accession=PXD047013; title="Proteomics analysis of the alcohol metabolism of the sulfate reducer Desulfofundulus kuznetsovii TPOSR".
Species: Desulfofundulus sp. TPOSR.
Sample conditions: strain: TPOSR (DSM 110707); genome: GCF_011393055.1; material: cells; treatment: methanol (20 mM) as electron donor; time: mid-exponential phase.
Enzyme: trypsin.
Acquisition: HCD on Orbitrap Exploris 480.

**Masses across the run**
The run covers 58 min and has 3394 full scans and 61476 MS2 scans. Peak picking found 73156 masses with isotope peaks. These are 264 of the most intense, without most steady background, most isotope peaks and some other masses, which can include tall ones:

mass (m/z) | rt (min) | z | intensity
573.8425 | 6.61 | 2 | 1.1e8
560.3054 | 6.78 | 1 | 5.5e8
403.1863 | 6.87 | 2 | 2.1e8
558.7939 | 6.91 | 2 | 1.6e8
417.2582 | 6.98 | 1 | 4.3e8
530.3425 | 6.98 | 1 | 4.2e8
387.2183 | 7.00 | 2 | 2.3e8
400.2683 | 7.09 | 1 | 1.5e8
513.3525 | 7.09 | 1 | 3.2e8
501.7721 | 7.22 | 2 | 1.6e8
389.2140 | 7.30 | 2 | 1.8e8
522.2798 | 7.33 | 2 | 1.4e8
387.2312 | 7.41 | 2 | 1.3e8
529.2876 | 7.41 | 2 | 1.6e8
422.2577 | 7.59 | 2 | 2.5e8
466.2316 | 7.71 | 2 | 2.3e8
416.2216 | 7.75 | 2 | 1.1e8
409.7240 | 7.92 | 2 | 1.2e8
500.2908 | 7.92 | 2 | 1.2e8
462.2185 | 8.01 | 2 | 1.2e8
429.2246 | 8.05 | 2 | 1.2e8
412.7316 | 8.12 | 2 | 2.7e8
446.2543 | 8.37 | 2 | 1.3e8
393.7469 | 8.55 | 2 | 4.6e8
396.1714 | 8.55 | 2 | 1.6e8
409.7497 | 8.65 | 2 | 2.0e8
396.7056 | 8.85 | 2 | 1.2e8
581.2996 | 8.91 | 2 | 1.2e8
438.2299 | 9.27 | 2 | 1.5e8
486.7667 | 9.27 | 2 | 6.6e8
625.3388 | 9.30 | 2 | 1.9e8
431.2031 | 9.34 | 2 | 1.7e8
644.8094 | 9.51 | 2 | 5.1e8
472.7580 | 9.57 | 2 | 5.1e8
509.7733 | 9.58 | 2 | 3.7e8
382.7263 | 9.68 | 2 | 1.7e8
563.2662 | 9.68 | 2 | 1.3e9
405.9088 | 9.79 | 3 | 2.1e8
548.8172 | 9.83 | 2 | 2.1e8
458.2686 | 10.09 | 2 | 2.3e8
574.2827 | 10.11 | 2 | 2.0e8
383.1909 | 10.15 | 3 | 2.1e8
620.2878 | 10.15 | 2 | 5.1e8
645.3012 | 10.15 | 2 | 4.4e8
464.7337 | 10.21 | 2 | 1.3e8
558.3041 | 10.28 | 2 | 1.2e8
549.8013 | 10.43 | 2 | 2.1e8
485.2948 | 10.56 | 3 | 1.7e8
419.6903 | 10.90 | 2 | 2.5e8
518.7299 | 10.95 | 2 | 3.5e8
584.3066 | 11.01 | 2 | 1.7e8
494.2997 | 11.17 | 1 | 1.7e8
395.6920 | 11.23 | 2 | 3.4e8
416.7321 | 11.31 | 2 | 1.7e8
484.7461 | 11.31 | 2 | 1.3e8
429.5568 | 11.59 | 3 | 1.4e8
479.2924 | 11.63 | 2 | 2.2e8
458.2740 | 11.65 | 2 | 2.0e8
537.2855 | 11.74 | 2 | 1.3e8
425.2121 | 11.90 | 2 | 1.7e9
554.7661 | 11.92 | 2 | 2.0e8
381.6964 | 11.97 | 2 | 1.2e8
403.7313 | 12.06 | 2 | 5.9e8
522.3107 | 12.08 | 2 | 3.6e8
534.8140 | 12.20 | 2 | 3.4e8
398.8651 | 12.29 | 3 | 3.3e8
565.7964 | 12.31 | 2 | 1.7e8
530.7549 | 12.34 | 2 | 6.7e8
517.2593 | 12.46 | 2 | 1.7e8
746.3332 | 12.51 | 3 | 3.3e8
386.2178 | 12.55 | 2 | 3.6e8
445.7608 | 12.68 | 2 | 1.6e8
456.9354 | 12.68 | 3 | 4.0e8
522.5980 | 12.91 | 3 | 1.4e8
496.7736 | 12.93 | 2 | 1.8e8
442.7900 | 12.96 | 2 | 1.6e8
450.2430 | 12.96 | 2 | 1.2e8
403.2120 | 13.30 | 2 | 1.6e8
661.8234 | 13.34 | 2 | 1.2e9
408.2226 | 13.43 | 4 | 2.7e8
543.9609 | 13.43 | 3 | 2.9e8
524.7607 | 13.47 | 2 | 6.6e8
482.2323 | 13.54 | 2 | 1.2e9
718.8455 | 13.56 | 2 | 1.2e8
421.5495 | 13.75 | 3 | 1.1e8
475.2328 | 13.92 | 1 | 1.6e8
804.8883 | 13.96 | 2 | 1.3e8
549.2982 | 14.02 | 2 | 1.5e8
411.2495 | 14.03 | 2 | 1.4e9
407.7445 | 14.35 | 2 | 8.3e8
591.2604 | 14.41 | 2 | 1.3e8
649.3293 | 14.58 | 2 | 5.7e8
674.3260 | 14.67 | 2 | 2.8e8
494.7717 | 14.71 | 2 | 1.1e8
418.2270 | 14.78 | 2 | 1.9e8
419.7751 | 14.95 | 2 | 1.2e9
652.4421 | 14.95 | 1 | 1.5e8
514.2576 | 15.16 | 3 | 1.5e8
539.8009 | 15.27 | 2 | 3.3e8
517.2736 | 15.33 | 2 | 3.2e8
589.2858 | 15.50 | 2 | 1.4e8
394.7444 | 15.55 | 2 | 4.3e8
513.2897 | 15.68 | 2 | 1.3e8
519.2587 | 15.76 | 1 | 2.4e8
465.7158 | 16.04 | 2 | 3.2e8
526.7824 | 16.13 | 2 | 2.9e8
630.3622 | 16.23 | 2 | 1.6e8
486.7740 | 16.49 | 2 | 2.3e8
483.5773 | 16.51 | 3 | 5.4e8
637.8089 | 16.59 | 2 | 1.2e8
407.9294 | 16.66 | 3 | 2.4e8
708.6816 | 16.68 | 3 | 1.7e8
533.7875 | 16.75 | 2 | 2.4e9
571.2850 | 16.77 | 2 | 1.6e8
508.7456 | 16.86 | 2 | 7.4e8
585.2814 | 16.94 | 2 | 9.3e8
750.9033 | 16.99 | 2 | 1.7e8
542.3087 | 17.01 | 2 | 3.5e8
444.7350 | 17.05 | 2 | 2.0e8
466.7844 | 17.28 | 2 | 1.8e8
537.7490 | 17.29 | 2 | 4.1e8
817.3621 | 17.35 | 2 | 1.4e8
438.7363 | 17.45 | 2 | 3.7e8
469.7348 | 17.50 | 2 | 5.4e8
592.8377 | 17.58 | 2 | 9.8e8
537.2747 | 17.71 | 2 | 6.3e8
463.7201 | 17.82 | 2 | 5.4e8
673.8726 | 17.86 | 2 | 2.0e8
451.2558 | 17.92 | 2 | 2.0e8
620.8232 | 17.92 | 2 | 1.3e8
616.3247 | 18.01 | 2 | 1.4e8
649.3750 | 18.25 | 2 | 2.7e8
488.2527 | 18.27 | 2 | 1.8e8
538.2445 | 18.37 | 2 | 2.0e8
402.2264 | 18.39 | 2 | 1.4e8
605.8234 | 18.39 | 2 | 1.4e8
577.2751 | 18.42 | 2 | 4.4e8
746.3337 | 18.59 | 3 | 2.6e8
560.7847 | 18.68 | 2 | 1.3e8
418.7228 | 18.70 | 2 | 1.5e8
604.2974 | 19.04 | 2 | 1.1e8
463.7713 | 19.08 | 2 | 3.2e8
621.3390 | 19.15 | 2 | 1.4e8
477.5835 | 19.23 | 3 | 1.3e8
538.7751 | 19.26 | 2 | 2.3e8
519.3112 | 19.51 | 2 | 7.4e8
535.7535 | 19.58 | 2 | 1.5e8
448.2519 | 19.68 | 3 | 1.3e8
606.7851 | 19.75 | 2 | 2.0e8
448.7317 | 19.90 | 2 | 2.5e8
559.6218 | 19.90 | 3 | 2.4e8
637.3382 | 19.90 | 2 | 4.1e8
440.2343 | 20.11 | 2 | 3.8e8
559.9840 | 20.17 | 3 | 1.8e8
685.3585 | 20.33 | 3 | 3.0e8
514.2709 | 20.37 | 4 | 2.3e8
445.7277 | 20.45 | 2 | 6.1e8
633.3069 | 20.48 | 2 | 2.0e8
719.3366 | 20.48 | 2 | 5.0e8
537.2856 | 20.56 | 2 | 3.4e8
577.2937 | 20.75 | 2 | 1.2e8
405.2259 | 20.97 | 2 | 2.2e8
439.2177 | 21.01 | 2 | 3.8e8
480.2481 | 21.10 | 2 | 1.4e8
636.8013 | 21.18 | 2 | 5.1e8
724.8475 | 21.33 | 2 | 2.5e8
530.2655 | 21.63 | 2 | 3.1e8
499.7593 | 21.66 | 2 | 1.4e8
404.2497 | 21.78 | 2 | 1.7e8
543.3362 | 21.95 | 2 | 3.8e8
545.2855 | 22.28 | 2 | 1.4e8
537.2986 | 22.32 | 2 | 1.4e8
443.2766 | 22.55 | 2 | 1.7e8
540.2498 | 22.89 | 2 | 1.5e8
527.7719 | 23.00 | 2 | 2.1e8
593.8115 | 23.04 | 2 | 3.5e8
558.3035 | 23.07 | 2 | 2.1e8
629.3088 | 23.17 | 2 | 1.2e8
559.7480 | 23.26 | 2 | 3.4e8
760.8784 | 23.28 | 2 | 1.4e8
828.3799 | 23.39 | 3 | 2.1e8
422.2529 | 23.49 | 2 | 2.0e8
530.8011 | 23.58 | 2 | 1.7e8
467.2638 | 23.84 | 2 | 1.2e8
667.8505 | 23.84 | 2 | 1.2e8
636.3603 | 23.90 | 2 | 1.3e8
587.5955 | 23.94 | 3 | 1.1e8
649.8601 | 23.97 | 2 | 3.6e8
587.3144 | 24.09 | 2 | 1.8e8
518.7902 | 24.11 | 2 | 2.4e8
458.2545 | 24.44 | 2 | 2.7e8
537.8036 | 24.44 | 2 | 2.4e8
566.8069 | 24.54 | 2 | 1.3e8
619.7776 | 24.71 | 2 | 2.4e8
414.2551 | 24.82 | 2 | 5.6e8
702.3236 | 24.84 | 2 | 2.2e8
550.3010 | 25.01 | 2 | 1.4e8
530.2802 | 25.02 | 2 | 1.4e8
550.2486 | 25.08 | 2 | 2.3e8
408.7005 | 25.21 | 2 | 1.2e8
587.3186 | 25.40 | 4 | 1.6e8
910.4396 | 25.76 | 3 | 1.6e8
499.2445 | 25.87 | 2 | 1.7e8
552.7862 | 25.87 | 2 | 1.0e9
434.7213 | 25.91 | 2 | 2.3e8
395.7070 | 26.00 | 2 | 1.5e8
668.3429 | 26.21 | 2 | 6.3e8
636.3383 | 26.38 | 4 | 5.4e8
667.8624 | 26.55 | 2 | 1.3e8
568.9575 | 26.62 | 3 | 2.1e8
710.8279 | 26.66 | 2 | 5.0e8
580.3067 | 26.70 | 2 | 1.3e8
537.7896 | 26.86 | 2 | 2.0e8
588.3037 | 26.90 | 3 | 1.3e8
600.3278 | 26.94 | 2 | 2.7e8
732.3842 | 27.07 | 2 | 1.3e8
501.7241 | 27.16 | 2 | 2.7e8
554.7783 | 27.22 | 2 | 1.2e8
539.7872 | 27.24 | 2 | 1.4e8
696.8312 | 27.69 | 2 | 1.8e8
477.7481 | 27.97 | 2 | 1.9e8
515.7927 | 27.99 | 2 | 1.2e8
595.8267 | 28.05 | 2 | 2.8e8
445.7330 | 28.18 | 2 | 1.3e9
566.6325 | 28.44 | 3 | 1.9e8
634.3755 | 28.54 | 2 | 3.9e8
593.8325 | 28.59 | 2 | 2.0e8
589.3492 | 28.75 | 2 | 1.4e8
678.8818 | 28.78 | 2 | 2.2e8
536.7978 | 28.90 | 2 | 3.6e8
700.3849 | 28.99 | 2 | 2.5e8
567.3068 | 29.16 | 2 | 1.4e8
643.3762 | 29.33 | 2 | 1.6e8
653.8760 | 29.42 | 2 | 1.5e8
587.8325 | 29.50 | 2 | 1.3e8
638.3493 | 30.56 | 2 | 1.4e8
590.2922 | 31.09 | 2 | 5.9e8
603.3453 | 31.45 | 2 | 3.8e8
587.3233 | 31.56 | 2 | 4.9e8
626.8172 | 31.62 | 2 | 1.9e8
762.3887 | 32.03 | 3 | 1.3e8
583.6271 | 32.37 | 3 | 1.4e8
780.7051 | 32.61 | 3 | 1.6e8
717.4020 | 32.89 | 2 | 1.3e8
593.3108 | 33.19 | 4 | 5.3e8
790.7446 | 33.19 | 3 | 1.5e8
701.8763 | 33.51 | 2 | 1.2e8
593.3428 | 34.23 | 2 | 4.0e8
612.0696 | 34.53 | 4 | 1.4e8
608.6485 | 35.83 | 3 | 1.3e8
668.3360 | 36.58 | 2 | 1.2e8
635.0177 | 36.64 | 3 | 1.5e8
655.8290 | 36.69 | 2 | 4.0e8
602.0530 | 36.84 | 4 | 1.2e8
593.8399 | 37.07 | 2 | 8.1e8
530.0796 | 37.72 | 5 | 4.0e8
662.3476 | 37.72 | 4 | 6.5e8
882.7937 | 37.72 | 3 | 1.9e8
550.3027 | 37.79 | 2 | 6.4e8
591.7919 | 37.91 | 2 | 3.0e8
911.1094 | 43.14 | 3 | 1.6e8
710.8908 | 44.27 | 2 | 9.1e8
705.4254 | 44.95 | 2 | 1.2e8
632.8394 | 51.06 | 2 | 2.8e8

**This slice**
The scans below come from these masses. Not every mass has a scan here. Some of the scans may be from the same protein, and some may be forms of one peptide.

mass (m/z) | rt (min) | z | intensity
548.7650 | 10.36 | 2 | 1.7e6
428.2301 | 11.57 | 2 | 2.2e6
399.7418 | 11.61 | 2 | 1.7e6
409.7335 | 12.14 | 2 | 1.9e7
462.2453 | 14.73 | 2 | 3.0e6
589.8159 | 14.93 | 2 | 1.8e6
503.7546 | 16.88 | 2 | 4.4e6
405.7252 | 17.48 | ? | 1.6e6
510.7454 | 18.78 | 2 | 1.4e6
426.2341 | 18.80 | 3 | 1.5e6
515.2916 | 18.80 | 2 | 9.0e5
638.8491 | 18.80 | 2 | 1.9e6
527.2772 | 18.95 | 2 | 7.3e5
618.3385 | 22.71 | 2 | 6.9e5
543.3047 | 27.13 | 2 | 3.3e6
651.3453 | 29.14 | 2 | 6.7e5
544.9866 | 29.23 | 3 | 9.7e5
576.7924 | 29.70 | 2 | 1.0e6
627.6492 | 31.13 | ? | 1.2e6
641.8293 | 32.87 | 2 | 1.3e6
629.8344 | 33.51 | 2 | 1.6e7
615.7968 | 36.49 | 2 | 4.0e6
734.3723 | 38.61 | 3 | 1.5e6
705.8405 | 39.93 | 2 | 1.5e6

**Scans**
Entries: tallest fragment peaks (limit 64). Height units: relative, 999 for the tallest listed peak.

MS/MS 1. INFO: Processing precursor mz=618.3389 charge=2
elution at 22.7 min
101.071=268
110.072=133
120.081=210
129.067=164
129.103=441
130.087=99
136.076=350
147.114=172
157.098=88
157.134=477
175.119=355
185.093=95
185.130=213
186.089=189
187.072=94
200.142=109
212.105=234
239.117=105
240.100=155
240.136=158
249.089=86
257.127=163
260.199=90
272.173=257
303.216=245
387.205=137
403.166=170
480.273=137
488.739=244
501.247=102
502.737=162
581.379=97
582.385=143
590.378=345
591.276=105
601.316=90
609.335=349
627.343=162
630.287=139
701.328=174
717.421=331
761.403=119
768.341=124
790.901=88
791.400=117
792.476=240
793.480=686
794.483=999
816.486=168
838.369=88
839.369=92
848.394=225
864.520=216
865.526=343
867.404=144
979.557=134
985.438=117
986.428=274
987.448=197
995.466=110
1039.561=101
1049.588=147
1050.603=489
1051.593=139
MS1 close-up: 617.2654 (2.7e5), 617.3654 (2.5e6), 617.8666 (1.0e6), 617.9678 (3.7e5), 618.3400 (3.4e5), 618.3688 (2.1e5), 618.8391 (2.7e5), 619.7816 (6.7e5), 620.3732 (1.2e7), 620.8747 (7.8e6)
Top candidate: QQYVGLGETIK (confident, 99%)
Annotation:
a1: 101.07
y1-H2O: 129.10
y1-NH3: 130.09
immonium Y: 136.08
y1: 147.11
b2-H2O: 239.12
b2-NH3: 240.10
b2: 257.13
y2: 260.20
b3-NH3: 403.17
b4-H2O: 501.25
precursor-H2O++: 609.34
y7: 717.42
y8: 816.49
y9: 979.56

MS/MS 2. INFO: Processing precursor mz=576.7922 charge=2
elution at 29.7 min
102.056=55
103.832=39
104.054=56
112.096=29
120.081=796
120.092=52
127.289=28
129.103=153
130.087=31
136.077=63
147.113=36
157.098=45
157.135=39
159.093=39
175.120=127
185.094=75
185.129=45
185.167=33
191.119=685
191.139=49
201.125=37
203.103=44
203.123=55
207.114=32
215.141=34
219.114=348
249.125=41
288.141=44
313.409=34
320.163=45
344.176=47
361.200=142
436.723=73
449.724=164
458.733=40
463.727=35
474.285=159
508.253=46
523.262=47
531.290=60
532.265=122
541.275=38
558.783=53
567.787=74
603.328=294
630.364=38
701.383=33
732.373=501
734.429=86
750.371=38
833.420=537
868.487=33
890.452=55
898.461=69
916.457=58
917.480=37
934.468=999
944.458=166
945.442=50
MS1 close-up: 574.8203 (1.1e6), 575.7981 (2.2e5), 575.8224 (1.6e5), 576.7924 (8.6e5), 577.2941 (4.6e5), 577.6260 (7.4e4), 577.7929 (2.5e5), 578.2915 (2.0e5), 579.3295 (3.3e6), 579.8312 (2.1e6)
Top candidate: AFTTEEIWR (confident, 99%)
Annotation:
immonium E: 102.06
immonium F: 120.08
immonium W: 159.09
y1: 175.12
int(TT-H2O): 185.09
a2: 191.12
int(TT): 203.10
b2: 219.11
int(FT): 249.13
b3: 320.16
y2-NH3: 344.18
y2: 361.20
y7-H2O++: 458.73
y3: 474.29
y8-H2O++: 532.27
y8++: 541.28
precursor-H2O++: 567.79
y4: 603.33
y5: 732.37
y6: 833.42
y7-H2O: 916.46
y7: 934.47

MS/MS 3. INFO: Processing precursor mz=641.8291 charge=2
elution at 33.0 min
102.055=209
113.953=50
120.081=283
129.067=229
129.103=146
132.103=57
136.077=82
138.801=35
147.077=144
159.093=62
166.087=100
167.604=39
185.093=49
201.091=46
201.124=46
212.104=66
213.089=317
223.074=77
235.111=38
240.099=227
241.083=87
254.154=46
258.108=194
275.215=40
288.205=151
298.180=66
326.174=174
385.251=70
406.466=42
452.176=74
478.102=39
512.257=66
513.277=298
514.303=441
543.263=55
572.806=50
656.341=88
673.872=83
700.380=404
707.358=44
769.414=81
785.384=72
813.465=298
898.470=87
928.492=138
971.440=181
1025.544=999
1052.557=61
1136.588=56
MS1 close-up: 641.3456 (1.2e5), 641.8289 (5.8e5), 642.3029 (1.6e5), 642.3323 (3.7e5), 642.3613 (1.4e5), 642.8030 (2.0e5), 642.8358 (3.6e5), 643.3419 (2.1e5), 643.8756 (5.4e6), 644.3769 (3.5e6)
Top candidate: EQPDIWPELR (confident, 99%)
Annotation:
a1: 102.06
immonium W: 159.09
int(PD-CO): 185.09
int(PD): 213.09
b2-H2O: 240.10
b2-NH3: 241.08
b2: 258.11
y2: 288.21
int(PDI): 326.17
b4-H2O: 452.18
y8++: 513.28
y4: 514.30
y5: 700.38
y6: 813.47
y7: 928.49
y8: 1025.54
y9-NH3: 1136.59

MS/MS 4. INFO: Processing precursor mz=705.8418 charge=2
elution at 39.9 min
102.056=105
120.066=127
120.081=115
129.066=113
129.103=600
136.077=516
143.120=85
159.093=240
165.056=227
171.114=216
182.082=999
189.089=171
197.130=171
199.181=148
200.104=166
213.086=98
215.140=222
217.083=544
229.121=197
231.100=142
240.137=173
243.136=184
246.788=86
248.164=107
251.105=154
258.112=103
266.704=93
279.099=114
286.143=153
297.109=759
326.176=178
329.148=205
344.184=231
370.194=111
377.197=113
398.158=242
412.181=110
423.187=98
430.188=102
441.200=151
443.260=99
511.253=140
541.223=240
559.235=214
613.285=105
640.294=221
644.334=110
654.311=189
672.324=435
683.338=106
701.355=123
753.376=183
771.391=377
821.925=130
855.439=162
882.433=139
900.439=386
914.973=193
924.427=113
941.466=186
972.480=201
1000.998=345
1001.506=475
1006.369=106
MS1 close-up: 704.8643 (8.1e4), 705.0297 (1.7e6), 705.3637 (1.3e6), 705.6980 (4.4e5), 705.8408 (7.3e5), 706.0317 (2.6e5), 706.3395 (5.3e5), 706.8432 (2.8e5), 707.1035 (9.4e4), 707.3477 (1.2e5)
Top candidate: AGAETELVELTDY (confident, 99%)
Annotation:
immonium E: 102.06
b2: 129.07
immonium Y: 136.08
y1: 182.08
int(TD-CO): 189.09
int(LT-H2O): 197.13
b3: 200.10
int(ET-H2O): 213.09
int(LT): 215.14
int(TD): 217.08
int(VE): 229.12
int(ET): 231.10
int(EL): 243.14
int(GAE): 258.11
y2-H2O: 279.10
y2: 297.11
b4: 329.15
int(TEL): 344.18
y3: 398.16
b5-H2O: 412.18
b6-H2O: 541.22
b6: 559.24
y5: 640.29
b7-H2O: 654.31
b7: 672.32
b8-H2O: 753.38
b8: 771.39
b9-H2O: 882.43
b9: 900.44

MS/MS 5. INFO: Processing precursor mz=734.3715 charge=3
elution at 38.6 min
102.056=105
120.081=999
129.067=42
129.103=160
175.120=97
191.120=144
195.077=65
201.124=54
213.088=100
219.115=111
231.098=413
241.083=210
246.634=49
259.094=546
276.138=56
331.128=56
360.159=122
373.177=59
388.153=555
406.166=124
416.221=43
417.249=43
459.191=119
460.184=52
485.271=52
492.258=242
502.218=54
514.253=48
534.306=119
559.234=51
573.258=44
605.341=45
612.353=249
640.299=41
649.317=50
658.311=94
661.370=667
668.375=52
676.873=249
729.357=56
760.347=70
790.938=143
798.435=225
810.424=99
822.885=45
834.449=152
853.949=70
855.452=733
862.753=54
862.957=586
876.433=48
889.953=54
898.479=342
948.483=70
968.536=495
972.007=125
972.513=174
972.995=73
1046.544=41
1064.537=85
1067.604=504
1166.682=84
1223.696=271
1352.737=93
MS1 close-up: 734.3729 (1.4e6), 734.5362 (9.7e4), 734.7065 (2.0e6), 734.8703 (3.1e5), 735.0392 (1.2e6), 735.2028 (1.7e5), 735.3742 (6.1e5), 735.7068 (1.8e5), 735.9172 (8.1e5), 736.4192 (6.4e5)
Top candidate: EEFAGSDLEGVVLGHPFIER (confident, 99%)
Annotation:
a1: 102.06
immonium F: 120.08
int(AG): 129.07
y1: 175.12
int(FA-CO): 191.12
int(FA): 219.12
a2: 231.10
b2-H2O: 241.08
b2: 259.09
int(FAG): 276.14
int(AGSD): 331.13
int(GSDL): 373.18
b3-H2O: 388.15
b3: 406.17
y3: 417.25
b4-H2O: 459.19
y9++: 534.31
y11++: 612.35
y5: 661.37
y12++: 676.87
y14++: 790.94
y6: 798.44
y15++: 834.45
y16-H2O++: 853.95
y7: 855.45
y16++: 862.96
y17-NH3++: 889.95
y17++: 898.48
y8: 968.54
y18++: 972.01
y18++ 13C: 972.51
y9: 1067.60
y10: 1166.68
y11: 1223.70
y12: 1352.74

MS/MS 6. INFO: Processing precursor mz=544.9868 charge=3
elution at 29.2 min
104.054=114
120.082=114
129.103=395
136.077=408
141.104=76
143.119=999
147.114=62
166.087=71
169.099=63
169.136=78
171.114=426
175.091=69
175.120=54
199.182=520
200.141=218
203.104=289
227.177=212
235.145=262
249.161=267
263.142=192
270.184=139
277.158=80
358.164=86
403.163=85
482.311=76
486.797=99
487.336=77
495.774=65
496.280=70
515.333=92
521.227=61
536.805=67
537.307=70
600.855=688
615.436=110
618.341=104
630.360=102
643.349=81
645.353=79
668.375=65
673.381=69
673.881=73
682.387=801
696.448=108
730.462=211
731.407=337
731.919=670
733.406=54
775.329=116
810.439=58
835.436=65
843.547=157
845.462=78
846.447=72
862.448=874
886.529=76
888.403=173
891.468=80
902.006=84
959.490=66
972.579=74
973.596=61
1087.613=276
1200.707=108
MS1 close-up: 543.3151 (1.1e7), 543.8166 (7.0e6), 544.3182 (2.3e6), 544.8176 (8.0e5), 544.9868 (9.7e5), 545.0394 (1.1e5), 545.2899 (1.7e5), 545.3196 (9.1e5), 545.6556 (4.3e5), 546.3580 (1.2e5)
Top candidate: GIVYIDEIDKIARK (confident, 99%)
Annotation:
y1-H2O: 129.10
immonium Y: 136.08
a2: 143.12
y1: 147.11
b2: 171.11
int(VY-CO): 235.15
int(YI-CO): 249.16
int(VY): 263.14
b3: 270.18
int(YI): 277.16
int(IDE): 358.16
y8++: 486.80
y4: 487.34
int(YIDE): 521.23
y10++: 600.86
y5: 615.44
b11++: 630.36
b6-H2O: 643.35
y11-H2O++: 673.38
y11-NH3++: 673.88
y11++: 682.39
y6: 730.46
y12++: 731.92
y7: 843.55
y8: 972.58
y9: 1087.61
y10: 1200.71

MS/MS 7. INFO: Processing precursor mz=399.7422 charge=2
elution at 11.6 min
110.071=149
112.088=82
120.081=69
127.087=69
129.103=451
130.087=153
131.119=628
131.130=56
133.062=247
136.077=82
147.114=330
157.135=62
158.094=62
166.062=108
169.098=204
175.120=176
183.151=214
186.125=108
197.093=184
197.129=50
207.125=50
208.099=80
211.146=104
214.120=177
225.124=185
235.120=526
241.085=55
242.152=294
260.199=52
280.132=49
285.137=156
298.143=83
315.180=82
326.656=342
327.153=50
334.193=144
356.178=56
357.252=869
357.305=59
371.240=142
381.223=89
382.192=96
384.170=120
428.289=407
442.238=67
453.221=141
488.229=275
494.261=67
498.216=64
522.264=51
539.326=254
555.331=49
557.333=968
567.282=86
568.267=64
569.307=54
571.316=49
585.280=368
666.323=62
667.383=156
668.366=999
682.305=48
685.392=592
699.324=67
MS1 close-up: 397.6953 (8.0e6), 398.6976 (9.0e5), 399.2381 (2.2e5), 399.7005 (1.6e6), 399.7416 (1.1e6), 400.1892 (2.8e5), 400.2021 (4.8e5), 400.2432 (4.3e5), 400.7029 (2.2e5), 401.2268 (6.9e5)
Top candidate: LQEAPIK (confident, 99%)
Annotation:
y1-H2O: 129.10
y1-NH3: 130.09
y1: 147.11
int(AP): 169.10
int(PI-CO): 183.15
int(PI): 211.15
b2-NH3: 225.12
b2: 242.15
y2: 260.20
int(EAP-H2O): 280.13
int(EAP): 298.14
y6-H2O++: 334.19
y3: 357.25
y4: 428.29
b5-NH3: 522.26
y5-H2O: 539.33
y5: 557.33
y6-H2O: 667.38
y6-NH3: 668.37
y6: 685.39

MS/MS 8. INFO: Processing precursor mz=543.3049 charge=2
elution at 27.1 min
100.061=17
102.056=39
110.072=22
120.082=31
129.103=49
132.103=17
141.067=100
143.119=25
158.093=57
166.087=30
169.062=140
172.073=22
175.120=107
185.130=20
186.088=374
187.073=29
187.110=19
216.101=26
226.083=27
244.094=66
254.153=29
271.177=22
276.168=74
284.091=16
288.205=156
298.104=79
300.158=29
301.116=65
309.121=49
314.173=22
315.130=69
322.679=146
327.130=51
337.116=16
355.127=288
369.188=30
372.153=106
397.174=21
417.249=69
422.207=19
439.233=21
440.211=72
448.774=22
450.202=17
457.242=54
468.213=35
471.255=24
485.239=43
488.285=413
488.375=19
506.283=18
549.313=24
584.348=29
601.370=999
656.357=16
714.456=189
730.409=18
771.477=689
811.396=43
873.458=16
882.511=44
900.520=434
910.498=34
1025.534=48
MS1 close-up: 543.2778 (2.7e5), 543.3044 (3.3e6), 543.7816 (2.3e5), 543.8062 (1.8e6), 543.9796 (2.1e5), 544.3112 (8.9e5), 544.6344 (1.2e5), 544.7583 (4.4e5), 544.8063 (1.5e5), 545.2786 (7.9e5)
Top candidate: ANEGIIAELR (confident, 99%)
Annotation:
immonium E: 102.06
a2: 158.09
b2-NH3: 169.06
y1: 175.12
int(IA): 185.13
b2: 186.09
int(EG): 187.07
int(NE-CO): 216.10
int(NE-H2O): 226.08
int(NE): 244.09
y2-NH3: 271.18
y2: 288.21
b3-NH3: 298.10
int(EGI): 300.16
int(NEG): 301.12
int(IAE): 314.17
b3: 315.13
b4-NH3: 355.13
b4: 372.15
y3: 417.25
a5: 457.24
b5-NH3: 468.21
y4-NH3: 471.26
b5: 485.24
y4: 488.29
y5-NH3: 584.35
y5: 601.37
y6: 714.46
y7: 771.48
y8-H2O: 882.51
y8: 900.52

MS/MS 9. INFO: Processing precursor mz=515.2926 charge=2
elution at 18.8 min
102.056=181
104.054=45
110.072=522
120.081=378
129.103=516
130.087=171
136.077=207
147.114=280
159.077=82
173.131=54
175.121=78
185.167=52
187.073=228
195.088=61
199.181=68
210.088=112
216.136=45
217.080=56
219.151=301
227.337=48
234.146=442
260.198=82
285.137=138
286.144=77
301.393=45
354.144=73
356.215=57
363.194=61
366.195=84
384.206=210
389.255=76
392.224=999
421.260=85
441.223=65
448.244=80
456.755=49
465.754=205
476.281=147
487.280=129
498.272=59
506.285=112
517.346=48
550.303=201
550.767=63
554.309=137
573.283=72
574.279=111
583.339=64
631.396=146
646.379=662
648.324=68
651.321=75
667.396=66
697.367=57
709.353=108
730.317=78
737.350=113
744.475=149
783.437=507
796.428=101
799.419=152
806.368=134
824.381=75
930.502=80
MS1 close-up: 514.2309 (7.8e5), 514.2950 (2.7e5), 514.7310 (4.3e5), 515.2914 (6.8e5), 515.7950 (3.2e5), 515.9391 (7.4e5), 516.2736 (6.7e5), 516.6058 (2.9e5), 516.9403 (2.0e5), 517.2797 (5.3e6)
Top candidate: VFHGLLESK (confident, 99%)
Annotation:
immonium E: 102.06
immonium H: 110.07
immonium F: 120.08
y1-H2O: 129.10
y1-NH3: 130.09
y1: 147.11
int(HG): 195.09
y2-H2O: 216.14
a2: 219.15
y2: 234.15
int(FH): 285.14
a3: 356.22
y3: 363.19
b3-H2O: 366.20
b3: 384.21
y7++: 392.22
int(HGLL): 421.26
b4: 441.22
y8-H2O++: 456.76
y8++: 465.75
precursor-H2O++: 506.29
b5: 554.31
y6: 646.38
b6: 667.40
y7: 783.44
b7: 796.43
y8: 930.50

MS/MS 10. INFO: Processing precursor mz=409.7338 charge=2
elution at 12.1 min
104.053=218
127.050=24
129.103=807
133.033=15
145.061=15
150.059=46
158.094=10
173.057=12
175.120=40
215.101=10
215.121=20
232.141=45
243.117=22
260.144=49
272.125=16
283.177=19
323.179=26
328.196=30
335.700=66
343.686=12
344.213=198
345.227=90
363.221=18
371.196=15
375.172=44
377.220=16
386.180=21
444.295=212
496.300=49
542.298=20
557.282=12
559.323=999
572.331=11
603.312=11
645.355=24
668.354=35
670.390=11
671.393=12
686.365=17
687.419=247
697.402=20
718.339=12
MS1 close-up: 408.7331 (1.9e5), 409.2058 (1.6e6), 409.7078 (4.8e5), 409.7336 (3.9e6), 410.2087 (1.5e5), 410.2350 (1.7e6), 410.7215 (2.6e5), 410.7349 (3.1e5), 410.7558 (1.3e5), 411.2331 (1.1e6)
Top candidate: MKDVLGR (confident, 99%)
Annotation:
immonium M: 104.05
y1-NH3: 158.09
y1: 175.12
y2: 232.14
b2-NH3: 243.12
b2: 260.14
y3-NH3: 328.20
y6-NH3++: 335.70
y6++: 344.21
y3: 345.23
b3: 375.17
y4: 444.30
y5-NH3: 542.30
y5: 559.32
y6-NH3: 670.39
y6: 687.42

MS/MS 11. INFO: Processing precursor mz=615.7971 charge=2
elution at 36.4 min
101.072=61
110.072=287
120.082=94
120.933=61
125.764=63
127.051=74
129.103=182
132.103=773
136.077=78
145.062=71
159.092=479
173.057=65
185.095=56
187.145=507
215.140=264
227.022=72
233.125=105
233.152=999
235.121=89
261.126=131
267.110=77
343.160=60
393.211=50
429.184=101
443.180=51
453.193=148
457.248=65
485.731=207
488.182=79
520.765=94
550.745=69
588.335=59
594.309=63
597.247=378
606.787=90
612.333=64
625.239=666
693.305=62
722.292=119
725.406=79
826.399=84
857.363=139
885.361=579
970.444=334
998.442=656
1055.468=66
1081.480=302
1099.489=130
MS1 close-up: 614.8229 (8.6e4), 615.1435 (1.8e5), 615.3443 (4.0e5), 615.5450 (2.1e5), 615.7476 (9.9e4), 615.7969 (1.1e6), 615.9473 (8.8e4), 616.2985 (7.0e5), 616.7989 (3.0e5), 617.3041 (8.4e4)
Top candidate: GDWEHPYLTL (confident, 99%)
Annotation:
immonium H: 110.07
y1: 132.10
immonium Y: 136.08
a2: 145.06
immonium W: 159.09
b2: 173.06
y2-H2O: 215.14
y2: 233.15
int(HP): 235.12
int(PY): 261.13
int(EH): 267.11
b7++: 443.18
int(WEH): 453.19
b4: 488.18
y8-H2O++: 520.77
a5: 597.25
precursor-H2O++: 606.79
b5: 625.24
b6: 722.29
y6-H2O: 725.41
a7: 857.36
b7: 885.36
a8: 970.44
b8: 998.44
b9-H2O: 1081.48
b9: 1099.49

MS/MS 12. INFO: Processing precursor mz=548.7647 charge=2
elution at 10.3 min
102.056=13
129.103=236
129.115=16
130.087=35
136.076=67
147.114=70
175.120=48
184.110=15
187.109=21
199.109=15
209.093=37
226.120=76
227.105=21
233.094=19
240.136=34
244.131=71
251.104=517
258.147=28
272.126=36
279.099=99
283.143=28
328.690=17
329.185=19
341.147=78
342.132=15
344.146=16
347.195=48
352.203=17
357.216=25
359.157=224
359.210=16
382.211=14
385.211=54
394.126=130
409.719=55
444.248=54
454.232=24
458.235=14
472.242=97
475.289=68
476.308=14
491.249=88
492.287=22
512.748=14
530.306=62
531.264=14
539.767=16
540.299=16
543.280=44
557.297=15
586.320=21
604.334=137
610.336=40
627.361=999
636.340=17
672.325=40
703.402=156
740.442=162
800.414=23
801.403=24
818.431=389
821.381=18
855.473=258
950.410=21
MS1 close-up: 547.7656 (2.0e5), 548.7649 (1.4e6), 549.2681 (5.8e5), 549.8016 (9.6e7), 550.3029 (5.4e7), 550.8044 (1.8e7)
Top candidate: DYDVEKAEK (confident, 99%)
Annotation:
immonium E: 102.06
y1-H2O: 129.10
y1-NH3: 130.09
immonium Y: 136.08
y1: 147.11
a2: 251.10
y2-H2O: 258.15
b2: 279.10
y3-H2O: 329.19
int(DVE): 344.15
y3: 347.20
y6++: 352.20
int(VEK): 357.22
b3: 394.13
y7++: 409.72
int(DVEK): 472.24
y4: 475.29
y8++: 491.25
y5-H2O: 586.32
y5: 604.33
y6: 703.40
y7-H2O: 800.41
y7-NH3: 801.40
y7: 818.43
b7: 821.38
b8: 950.41

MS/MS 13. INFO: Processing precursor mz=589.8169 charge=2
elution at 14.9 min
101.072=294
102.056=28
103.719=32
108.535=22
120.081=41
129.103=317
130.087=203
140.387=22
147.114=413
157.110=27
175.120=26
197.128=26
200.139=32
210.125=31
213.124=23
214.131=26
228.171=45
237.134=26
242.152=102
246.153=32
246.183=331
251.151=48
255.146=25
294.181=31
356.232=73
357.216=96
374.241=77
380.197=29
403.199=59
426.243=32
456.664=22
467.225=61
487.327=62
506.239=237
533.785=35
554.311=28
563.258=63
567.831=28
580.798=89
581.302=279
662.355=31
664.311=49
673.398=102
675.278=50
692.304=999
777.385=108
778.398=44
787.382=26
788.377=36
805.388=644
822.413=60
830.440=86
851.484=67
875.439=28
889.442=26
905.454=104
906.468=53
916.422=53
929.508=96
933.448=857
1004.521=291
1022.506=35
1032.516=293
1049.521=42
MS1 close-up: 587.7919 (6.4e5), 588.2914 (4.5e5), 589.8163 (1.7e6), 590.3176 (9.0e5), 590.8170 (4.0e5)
Top candidate: RFSDGEIQVK (confident, 99%)
Annotation:
immonium Q: 101.07
immonium E: 102.06
immonium F: 120.08
y1-H2O: 129.10
y1-NH3: 130.09
y1: 147.11
y2-H2O: 228.17
int(IQ): 242.15
y2: 246.18
y3-H2O: 356.23
y3-NH3: 357.22
y3: 374.24
b7++: 403.20
b8++: 467.23
y4: 487.33
b4: 506.24
b5: 563.26
precursor-NH3++: 581.30
a6: 664.31
y6: 673.40
b6-NH3: 675.28
b6: 692.30
b7-H2O: 787.38
b7: 805.39
a8: 905.45
b8-NH3: 916.42
b8: 933.45
a9: 1004.52
b9: 1032.52

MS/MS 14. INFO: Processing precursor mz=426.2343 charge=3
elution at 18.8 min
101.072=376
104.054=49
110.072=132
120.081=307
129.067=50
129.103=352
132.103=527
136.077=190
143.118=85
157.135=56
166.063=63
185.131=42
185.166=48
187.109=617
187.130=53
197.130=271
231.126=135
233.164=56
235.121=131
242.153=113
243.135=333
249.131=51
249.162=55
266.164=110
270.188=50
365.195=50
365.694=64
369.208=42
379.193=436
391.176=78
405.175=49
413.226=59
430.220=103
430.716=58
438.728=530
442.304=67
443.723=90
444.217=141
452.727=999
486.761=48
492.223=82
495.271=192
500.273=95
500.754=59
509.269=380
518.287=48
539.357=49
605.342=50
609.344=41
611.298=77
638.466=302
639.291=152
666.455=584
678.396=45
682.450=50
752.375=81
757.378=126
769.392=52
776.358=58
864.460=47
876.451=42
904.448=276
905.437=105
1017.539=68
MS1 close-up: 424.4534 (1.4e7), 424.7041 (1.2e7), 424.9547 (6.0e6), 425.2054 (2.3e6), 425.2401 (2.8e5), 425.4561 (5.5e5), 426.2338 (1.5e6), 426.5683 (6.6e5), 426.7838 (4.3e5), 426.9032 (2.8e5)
Top candidate: KHPHQEFIQL (confident, 99%)
Annotation:
immonium Q: 101.07
immonium H: 110.07
immonium F: 120.08
y1: 132.10
int(HP): 235.12
y2-H2O: 242.15
y2-NH3: 243.14
b2: 266.16
b6++: 379.19
b7-H2O++: 443.72
b7-NH3++: 444.22
b7++: 452.73
int(PHQE): 492.22
b4: 500.27
b8-NH3++: 500.75
b8++: 509.27
int(PHQEF): 639.29
int(PHQEFI): 752.38
b6: 757.38
a7: 876.45
b7: 904.45
b8: 1017.54

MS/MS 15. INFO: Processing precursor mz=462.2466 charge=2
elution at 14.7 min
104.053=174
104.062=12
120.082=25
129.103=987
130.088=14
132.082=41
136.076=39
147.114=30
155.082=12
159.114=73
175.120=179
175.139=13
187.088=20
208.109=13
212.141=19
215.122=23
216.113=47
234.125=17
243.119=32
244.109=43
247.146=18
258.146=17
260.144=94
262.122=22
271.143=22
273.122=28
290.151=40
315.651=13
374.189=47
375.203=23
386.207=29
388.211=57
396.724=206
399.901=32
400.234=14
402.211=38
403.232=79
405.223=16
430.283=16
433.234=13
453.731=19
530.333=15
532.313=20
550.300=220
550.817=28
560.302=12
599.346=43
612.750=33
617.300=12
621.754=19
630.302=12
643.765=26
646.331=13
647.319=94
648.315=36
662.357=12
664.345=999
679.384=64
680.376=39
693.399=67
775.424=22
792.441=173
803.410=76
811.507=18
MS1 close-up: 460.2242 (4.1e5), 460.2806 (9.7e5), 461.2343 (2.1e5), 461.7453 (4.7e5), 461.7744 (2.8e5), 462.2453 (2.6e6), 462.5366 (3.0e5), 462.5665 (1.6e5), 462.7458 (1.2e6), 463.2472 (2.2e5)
Top candidate: MKNFIDR (confident, 99%)
Annotation:
immonium M: 104.05
immonium F: 120.08
y1: 175.12
int(NF-CO): 234.13
b2-NH3: 243.12
b2: 260.14
int(NF): 262.12
y2-NH3: 273.12
y2: 290.15
b3: 374.19
int(NFI): 375.20
y3-NH3: 386.21
y6-NH3++: 388.21
y6++: 396.72
y3: 403.23
precursor-NH3++: 453.73
y4: 550.30
y5-H2O: 646.33
y5-NH3: 647.32
y5: 664.35
y6: 792.44

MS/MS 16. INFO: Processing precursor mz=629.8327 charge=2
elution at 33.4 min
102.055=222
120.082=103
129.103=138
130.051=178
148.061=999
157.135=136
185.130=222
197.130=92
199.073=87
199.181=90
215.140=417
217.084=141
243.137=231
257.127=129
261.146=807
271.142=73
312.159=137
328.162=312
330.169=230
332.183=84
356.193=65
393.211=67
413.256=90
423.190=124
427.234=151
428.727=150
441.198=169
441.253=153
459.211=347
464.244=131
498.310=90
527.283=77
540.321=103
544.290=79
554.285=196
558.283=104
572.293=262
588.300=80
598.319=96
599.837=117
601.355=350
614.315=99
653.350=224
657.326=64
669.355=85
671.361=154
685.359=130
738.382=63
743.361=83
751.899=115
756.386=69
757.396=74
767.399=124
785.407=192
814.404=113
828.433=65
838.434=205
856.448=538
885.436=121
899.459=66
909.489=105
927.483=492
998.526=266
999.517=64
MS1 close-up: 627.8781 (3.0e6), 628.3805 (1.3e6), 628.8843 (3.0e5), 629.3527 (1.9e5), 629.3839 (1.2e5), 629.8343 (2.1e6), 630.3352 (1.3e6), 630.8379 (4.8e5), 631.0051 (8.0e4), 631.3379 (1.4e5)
Top candidate: EISEIVGGAAALE (confident, 99%)
Annotation:
a1: 102.06
y1-H2O: 130.05
y1: 148.06
int(AL-CO): 157.14
int(AL): 185.13
int(SE-H2O): 199.07
a2: 215.14
int(SE): 217.08
b2: 243.14
int(GGAA): 257.13
y2: 261.15
int(GAAA): 271.14
b3-H2O: 312.16
b3: 330.17
y3: 332.18
b4-H2O: 441.20
b4: 459.21
b5-H2O: 554.29
b5: 572.29
y7: 588.30
b6-H2O: 653.35
y8-H2O: 669.36
b6: 671.36
b8-H2O: 767.40
b8: 785.41
b9-H2O: 838.43
b9: 856.45
b10: 927.48
b11: 998.53

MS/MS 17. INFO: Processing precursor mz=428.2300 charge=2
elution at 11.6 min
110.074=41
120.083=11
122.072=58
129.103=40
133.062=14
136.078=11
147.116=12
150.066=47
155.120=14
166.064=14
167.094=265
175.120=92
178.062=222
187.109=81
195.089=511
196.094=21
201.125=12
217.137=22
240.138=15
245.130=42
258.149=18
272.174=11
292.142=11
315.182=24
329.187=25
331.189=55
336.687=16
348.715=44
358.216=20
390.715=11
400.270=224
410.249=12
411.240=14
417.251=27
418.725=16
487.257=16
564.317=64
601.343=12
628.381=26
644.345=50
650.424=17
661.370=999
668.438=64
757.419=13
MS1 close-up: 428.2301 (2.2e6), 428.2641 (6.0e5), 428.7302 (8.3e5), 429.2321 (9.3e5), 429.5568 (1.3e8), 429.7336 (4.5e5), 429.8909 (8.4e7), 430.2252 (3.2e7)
Relative to scan 5, the neutral mass is about 1345.65 Da lighter. Shared peaks include scan 5's y1, y3 and y5.
Top candidate: GHPFIER (fairly confident, 85%)
Annotation:
immonium H: 110.07
immonium F: 120.08
a2: 167.09
y1: 175.12
b2: 195.09
b2 13C: 196.09
int(PF): 245.13
b3: 292.14
y5++: 331.19
int(PFI): 358.22
y6-H2O++: 390.72
y3: 417.25
int(PFIE): 487.26
y4: 564.32
y5-NH3: 644.35
y5: 661.37

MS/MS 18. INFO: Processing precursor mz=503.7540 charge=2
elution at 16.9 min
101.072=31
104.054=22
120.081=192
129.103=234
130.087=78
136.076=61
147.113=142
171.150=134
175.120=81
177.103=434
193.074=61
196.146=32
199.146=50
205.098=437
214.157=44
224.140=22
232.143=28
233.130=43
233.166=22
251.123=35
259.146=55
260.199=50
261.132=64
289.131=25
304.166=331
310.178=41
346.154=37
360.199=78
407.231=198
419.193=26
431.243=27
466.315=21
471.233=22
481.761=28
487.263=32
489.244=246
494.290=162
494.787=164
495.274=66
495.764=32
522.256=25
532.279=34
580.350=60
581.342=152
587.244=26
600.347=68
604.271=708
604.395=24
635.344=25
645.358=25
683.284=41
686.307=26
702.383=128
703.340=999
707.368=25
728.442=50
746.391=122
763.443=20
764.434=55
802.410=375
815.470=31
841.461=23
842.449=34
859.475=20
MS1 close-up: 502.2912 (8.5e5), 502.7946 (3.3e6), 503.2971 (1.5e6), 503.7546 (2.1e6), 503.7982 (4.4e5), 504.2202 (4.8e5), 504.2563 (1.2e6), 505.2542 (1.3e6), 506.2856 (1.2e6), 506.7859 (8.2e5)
Top candidate: GFVVDEQGR (confident, 99%)
Annotation:
immonium Q: 101.07
immonium F: 120.08
int(VV-CO): 171.15
y1: 175.12
a2: 177.10
int(VV): 199.15
b2: 205.10
y2: 232.14
b3: 304.17
y3: 360.20
y4-H2O: 471.23
y4: 489.24
y5-NH3: 587.24
y5: 604.27
y6-NH3: 686.31
y6: 703.34
y7: 802.41

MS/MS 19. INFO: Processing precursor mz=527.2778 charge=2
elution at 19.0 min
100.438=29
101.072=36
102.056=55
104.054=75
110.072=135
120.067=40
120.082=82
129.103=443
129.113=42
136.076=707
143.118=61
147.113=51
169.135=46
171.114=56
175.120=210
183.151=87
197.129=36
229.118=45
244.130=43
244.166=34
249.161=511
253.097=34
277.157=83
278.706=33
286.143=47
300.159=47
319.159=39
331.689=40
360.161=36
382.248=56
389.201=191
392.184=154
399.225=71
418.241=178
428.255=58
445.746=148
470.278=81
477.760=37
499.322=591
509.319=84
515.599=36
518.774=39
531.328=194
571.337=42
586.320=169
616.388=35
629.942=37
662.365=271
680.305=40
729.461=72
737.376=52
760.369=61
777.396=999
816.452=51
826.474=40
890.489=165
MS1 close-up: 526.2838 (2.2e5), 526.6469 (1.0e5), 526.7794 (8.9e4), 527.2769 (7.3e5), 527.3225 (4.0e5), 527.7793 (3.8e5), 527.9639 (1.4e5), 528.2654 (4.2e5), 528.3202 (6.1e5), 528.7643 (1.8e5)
Top candidate: YLDMIKDR (confident, 99%)
Annotation:
immonium M: 104.05
immonium R: 129.11
immonium Y: 136.08
y1: 175.12
int(LD): 229.12
int(KD): 244.13
a2: 249.16
b2: 277.16
y5++: 331.69
int(LDM): 360.16
y6++: 389.20
b3: 392.18
y3: 418.24
y7++: 445.75
y4: 531.33
y5: 662.37
y6-NH3: 760.37
y6: 777.40
y7: 890.49

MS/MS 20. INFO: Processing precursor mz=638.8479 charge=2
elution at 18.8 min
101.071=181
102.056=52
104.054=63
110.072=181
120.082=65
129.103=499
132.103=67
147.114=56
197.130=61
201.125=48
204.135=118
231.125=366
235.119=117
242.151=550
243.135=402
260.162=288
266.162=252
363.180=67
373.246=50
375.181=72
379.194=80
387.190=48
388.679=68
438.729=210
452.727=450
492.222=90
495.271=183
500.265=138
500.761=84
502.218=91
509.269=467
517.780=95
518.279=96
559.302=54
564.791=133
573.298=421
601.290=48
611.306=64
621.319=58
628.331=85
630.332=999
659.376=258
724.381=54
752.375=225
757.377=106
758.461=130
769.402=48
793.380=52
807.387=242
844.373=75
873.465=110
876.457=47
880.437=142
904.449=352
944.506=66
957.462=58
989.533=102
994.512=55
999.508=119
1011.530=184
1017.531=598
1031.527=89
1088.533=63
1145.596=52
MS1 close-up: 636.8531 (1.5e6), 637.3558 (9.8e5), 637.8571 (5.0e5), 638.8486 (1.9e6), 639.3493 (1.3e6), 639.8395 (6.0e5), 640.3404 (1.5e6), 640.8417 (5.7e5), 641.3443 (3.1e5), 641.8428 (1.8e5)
The same neutral mass as scan 14, in a different charge state and at about the same time. Shared peaks include scan 14's b2, b6, b6++, b7, b7++, b8, b8++ and y1.
Top candidate: KHPHQEFIQL (confident, 99%)
Annotation:
immonium Q: 101.07
immonium E: 102.06
immonium H: 110.07
immonium F: 120.08
y1: 132.10
int(HP): 235.12
y2-H2O: 242.15
y2-NH3: 243.14
y2: 260.16
b2: 266.16
int(PHQ): 363.18
y3: 373.25
b6++: 379.19
b7++: 452.73
int(PHQE): 492.22
b8-NH3++: 500.76
b8++: 509.27
b9-NH3++: 564.79
b9++: 573.30
b5-NH3: 611.31
b5: 628.33
precursor-NH3++: 630.33
int(PHQEFI): 752.38
b6: 757.38
a7: 876.46
b7: 904.45
a8: 989.53
y8-NH3: 994.51
y8: 1011.53
b8: 1017.53
b9: 1145.60

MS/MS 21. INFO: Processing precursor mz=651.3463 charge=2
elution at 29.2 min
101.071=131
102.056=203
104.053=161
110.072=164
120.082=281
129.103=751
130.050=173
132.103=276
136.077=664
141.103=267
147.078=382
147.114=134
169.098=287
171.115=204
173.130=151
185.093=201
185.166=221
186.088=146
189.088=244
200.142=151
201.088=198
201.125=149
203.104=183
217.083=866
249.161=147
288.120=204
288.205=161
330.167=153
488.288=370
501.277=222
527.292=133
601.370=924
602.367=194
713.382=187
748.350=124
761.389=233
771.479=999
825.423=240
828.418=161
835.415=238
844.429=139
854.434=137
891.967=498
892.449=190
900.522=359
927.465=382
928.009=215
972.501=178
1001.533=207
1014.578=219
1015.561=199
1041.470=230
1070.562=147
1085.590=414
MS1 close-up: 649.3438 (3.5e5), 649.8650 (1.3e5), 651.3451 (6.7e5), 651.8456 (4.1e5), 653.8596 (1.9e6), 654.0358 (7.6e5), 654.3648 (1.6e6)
Against scan 8, the neutral mass is about 216.08 Da heavier. The peaks in common include scan 8's y2, y4, y5, y7 and y8.
Top candidate: TDANEGIIAELR (fairly confident, 90%)
Annotation:
immonium E: 102.06
a2: 189.09
b2: 217.08
b3: 288.12
y2: 288.21
y4: 488.29
y5: 601.37
y7: 771.48
y8: 900.52

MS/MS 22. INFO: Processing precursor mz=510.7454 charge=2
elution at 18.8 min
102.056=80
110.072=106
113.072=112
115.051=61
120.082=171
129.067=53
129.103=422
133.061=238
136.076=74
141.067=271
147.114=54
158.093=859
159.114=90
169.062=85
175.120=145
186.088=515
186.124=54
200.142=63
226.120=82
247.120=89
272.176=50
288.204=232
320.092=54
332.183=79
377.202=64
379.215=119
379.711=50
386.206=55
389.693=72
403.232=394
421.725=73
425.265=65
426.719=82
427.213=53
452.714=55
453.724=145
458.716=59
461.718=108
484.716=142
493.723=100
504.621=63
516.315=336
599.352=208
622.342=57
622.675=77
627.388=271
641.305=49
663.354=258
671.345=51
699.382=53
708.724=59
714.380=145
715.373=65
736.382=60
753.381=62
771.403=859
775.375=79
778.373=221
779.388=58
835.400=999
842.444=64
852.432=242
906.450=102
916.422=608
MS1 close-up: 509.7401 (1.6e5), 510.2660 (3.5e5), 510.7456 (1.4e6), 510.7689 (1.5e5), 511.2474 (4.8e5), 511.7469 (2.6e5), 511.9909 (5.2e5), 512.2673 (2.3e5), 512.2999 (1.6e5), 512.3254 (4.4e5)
Top candidate: NAGDM(+15.99)IDRL (confident, 99%)
Annotation:
int(AG): 129.07
a2: 158.09
b2-NH3: 169.06
b2: 186.09
y2: 288.20
int(GDM(+15.99)): 320.09
y5++: 332.18
y3-NH3: 386.21
y6++: 389.69
y3: 403.23
y8-CH4SO++: 421.73
y8++: 453.72
y4: 516.32
y5-CH4SO: 599.35
y5: 663.35
y6-CH4SO: 714.38
y7-CH4SO: 771.40
y6: 778.37
y7: 835.40
y8-CH4SO: 842.44

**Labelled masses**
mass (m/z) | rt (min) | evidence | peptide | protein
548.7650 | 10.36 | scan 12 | DYDVEKAEK | clpX
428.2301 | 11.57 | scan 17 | GHPFIER | ileS
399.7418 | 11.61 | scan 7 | LQEAPIK | prs
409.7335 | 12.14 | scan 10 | MKDVLGR | atpG
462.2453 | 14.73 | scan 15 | MKNFIDR | Flavodoxin family protein (A0A6N7ILK0)
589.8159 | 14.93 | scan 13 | RFSDGEIQVK | prs
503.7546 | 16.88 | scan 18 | GFVVDEQGR | ileS
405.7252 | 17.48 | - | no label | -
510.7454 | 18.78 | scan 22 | NAGDM(+15.99)IDRL | atpG
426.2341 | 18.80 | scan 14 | KHPHQEFIQL | clpX
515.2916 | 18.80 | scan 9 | VFHGLLESK | atpG
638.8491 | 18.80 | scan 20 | KHPHQEFIQL | clpX
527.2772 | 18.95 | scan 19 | YLDMIKDR | ileS
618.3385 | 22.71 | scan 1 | QQYVGLGETIK | atpG
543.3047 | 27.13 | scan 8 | ANEGIIAELR | ileS
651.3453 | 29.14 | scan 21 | TDANEGIIAELR | ileS
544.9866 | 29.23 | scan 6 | GIVYIDEIDKIARK | clpX
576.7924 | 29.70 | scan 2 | AFTTEEIWR | ileS
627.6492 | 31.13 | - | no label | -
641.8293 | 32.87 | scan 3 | EQPDIWPELR | ileS
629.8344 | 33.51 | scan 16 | EISEIVGGAAALE | atpG
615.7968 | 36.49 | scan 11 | GDWEHPYLTL | ileS
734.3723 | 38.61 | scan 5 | EEFAGSDLEGVVLGHPFIER | ileS
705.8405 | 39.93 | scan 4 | AGAETELVELTDY | Flavodoxin family protein (A0A6N7ILK0)

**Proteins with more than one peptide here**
- Scans 1, 9, 10, 16 and 22: 5 peptides of ATP synthase gamma chain (atpG, A0A1M6HNZ6, Desulfofundulus thermosubterraneus). These scans cover residues 49-55, 132-142, 228-236, 253-261 and 276-288 of its 288 residues.
- Scans 2, 3, 5, 8, 11, 17, 18, 19 and 21: 9 peptides of Isoleucine--tRNA ligase (ileS, A0A1M6CHS0, Desulfofundulus thermosubterraneus). These scans cover residues 147-156, 285-304, 367-378, 540-549, 589-597, 722-729 and 763-771 of its 931 residues.
- Scans 4 and 15: 2 peptides of Flavodoxin family protein (GFC01_00905, A0A6N7ILK0, Desulfofundulus thermobenzoicus). These scans cover residues 30-42 and 94-100 of its 208 residues.
- Scans 6, 12, 14 and 20: 3 peptides of ATP-dependent Clp protease ATP-binding subunit ClpX (clpX, A0A6N7ILM1, Desulfofundulus thermobenzoicus). These scans cover residues 164-186 and 223-232 of its 416 residues.
- Scans 7 and 13: 2 peptides of Ribose-phosphate pyrophosphokinase (prs, A0A1M6CUL5, Desulfofundulus thermosubterraneus). These scans cover residues 58-67 and 283-289 of its 335 residues.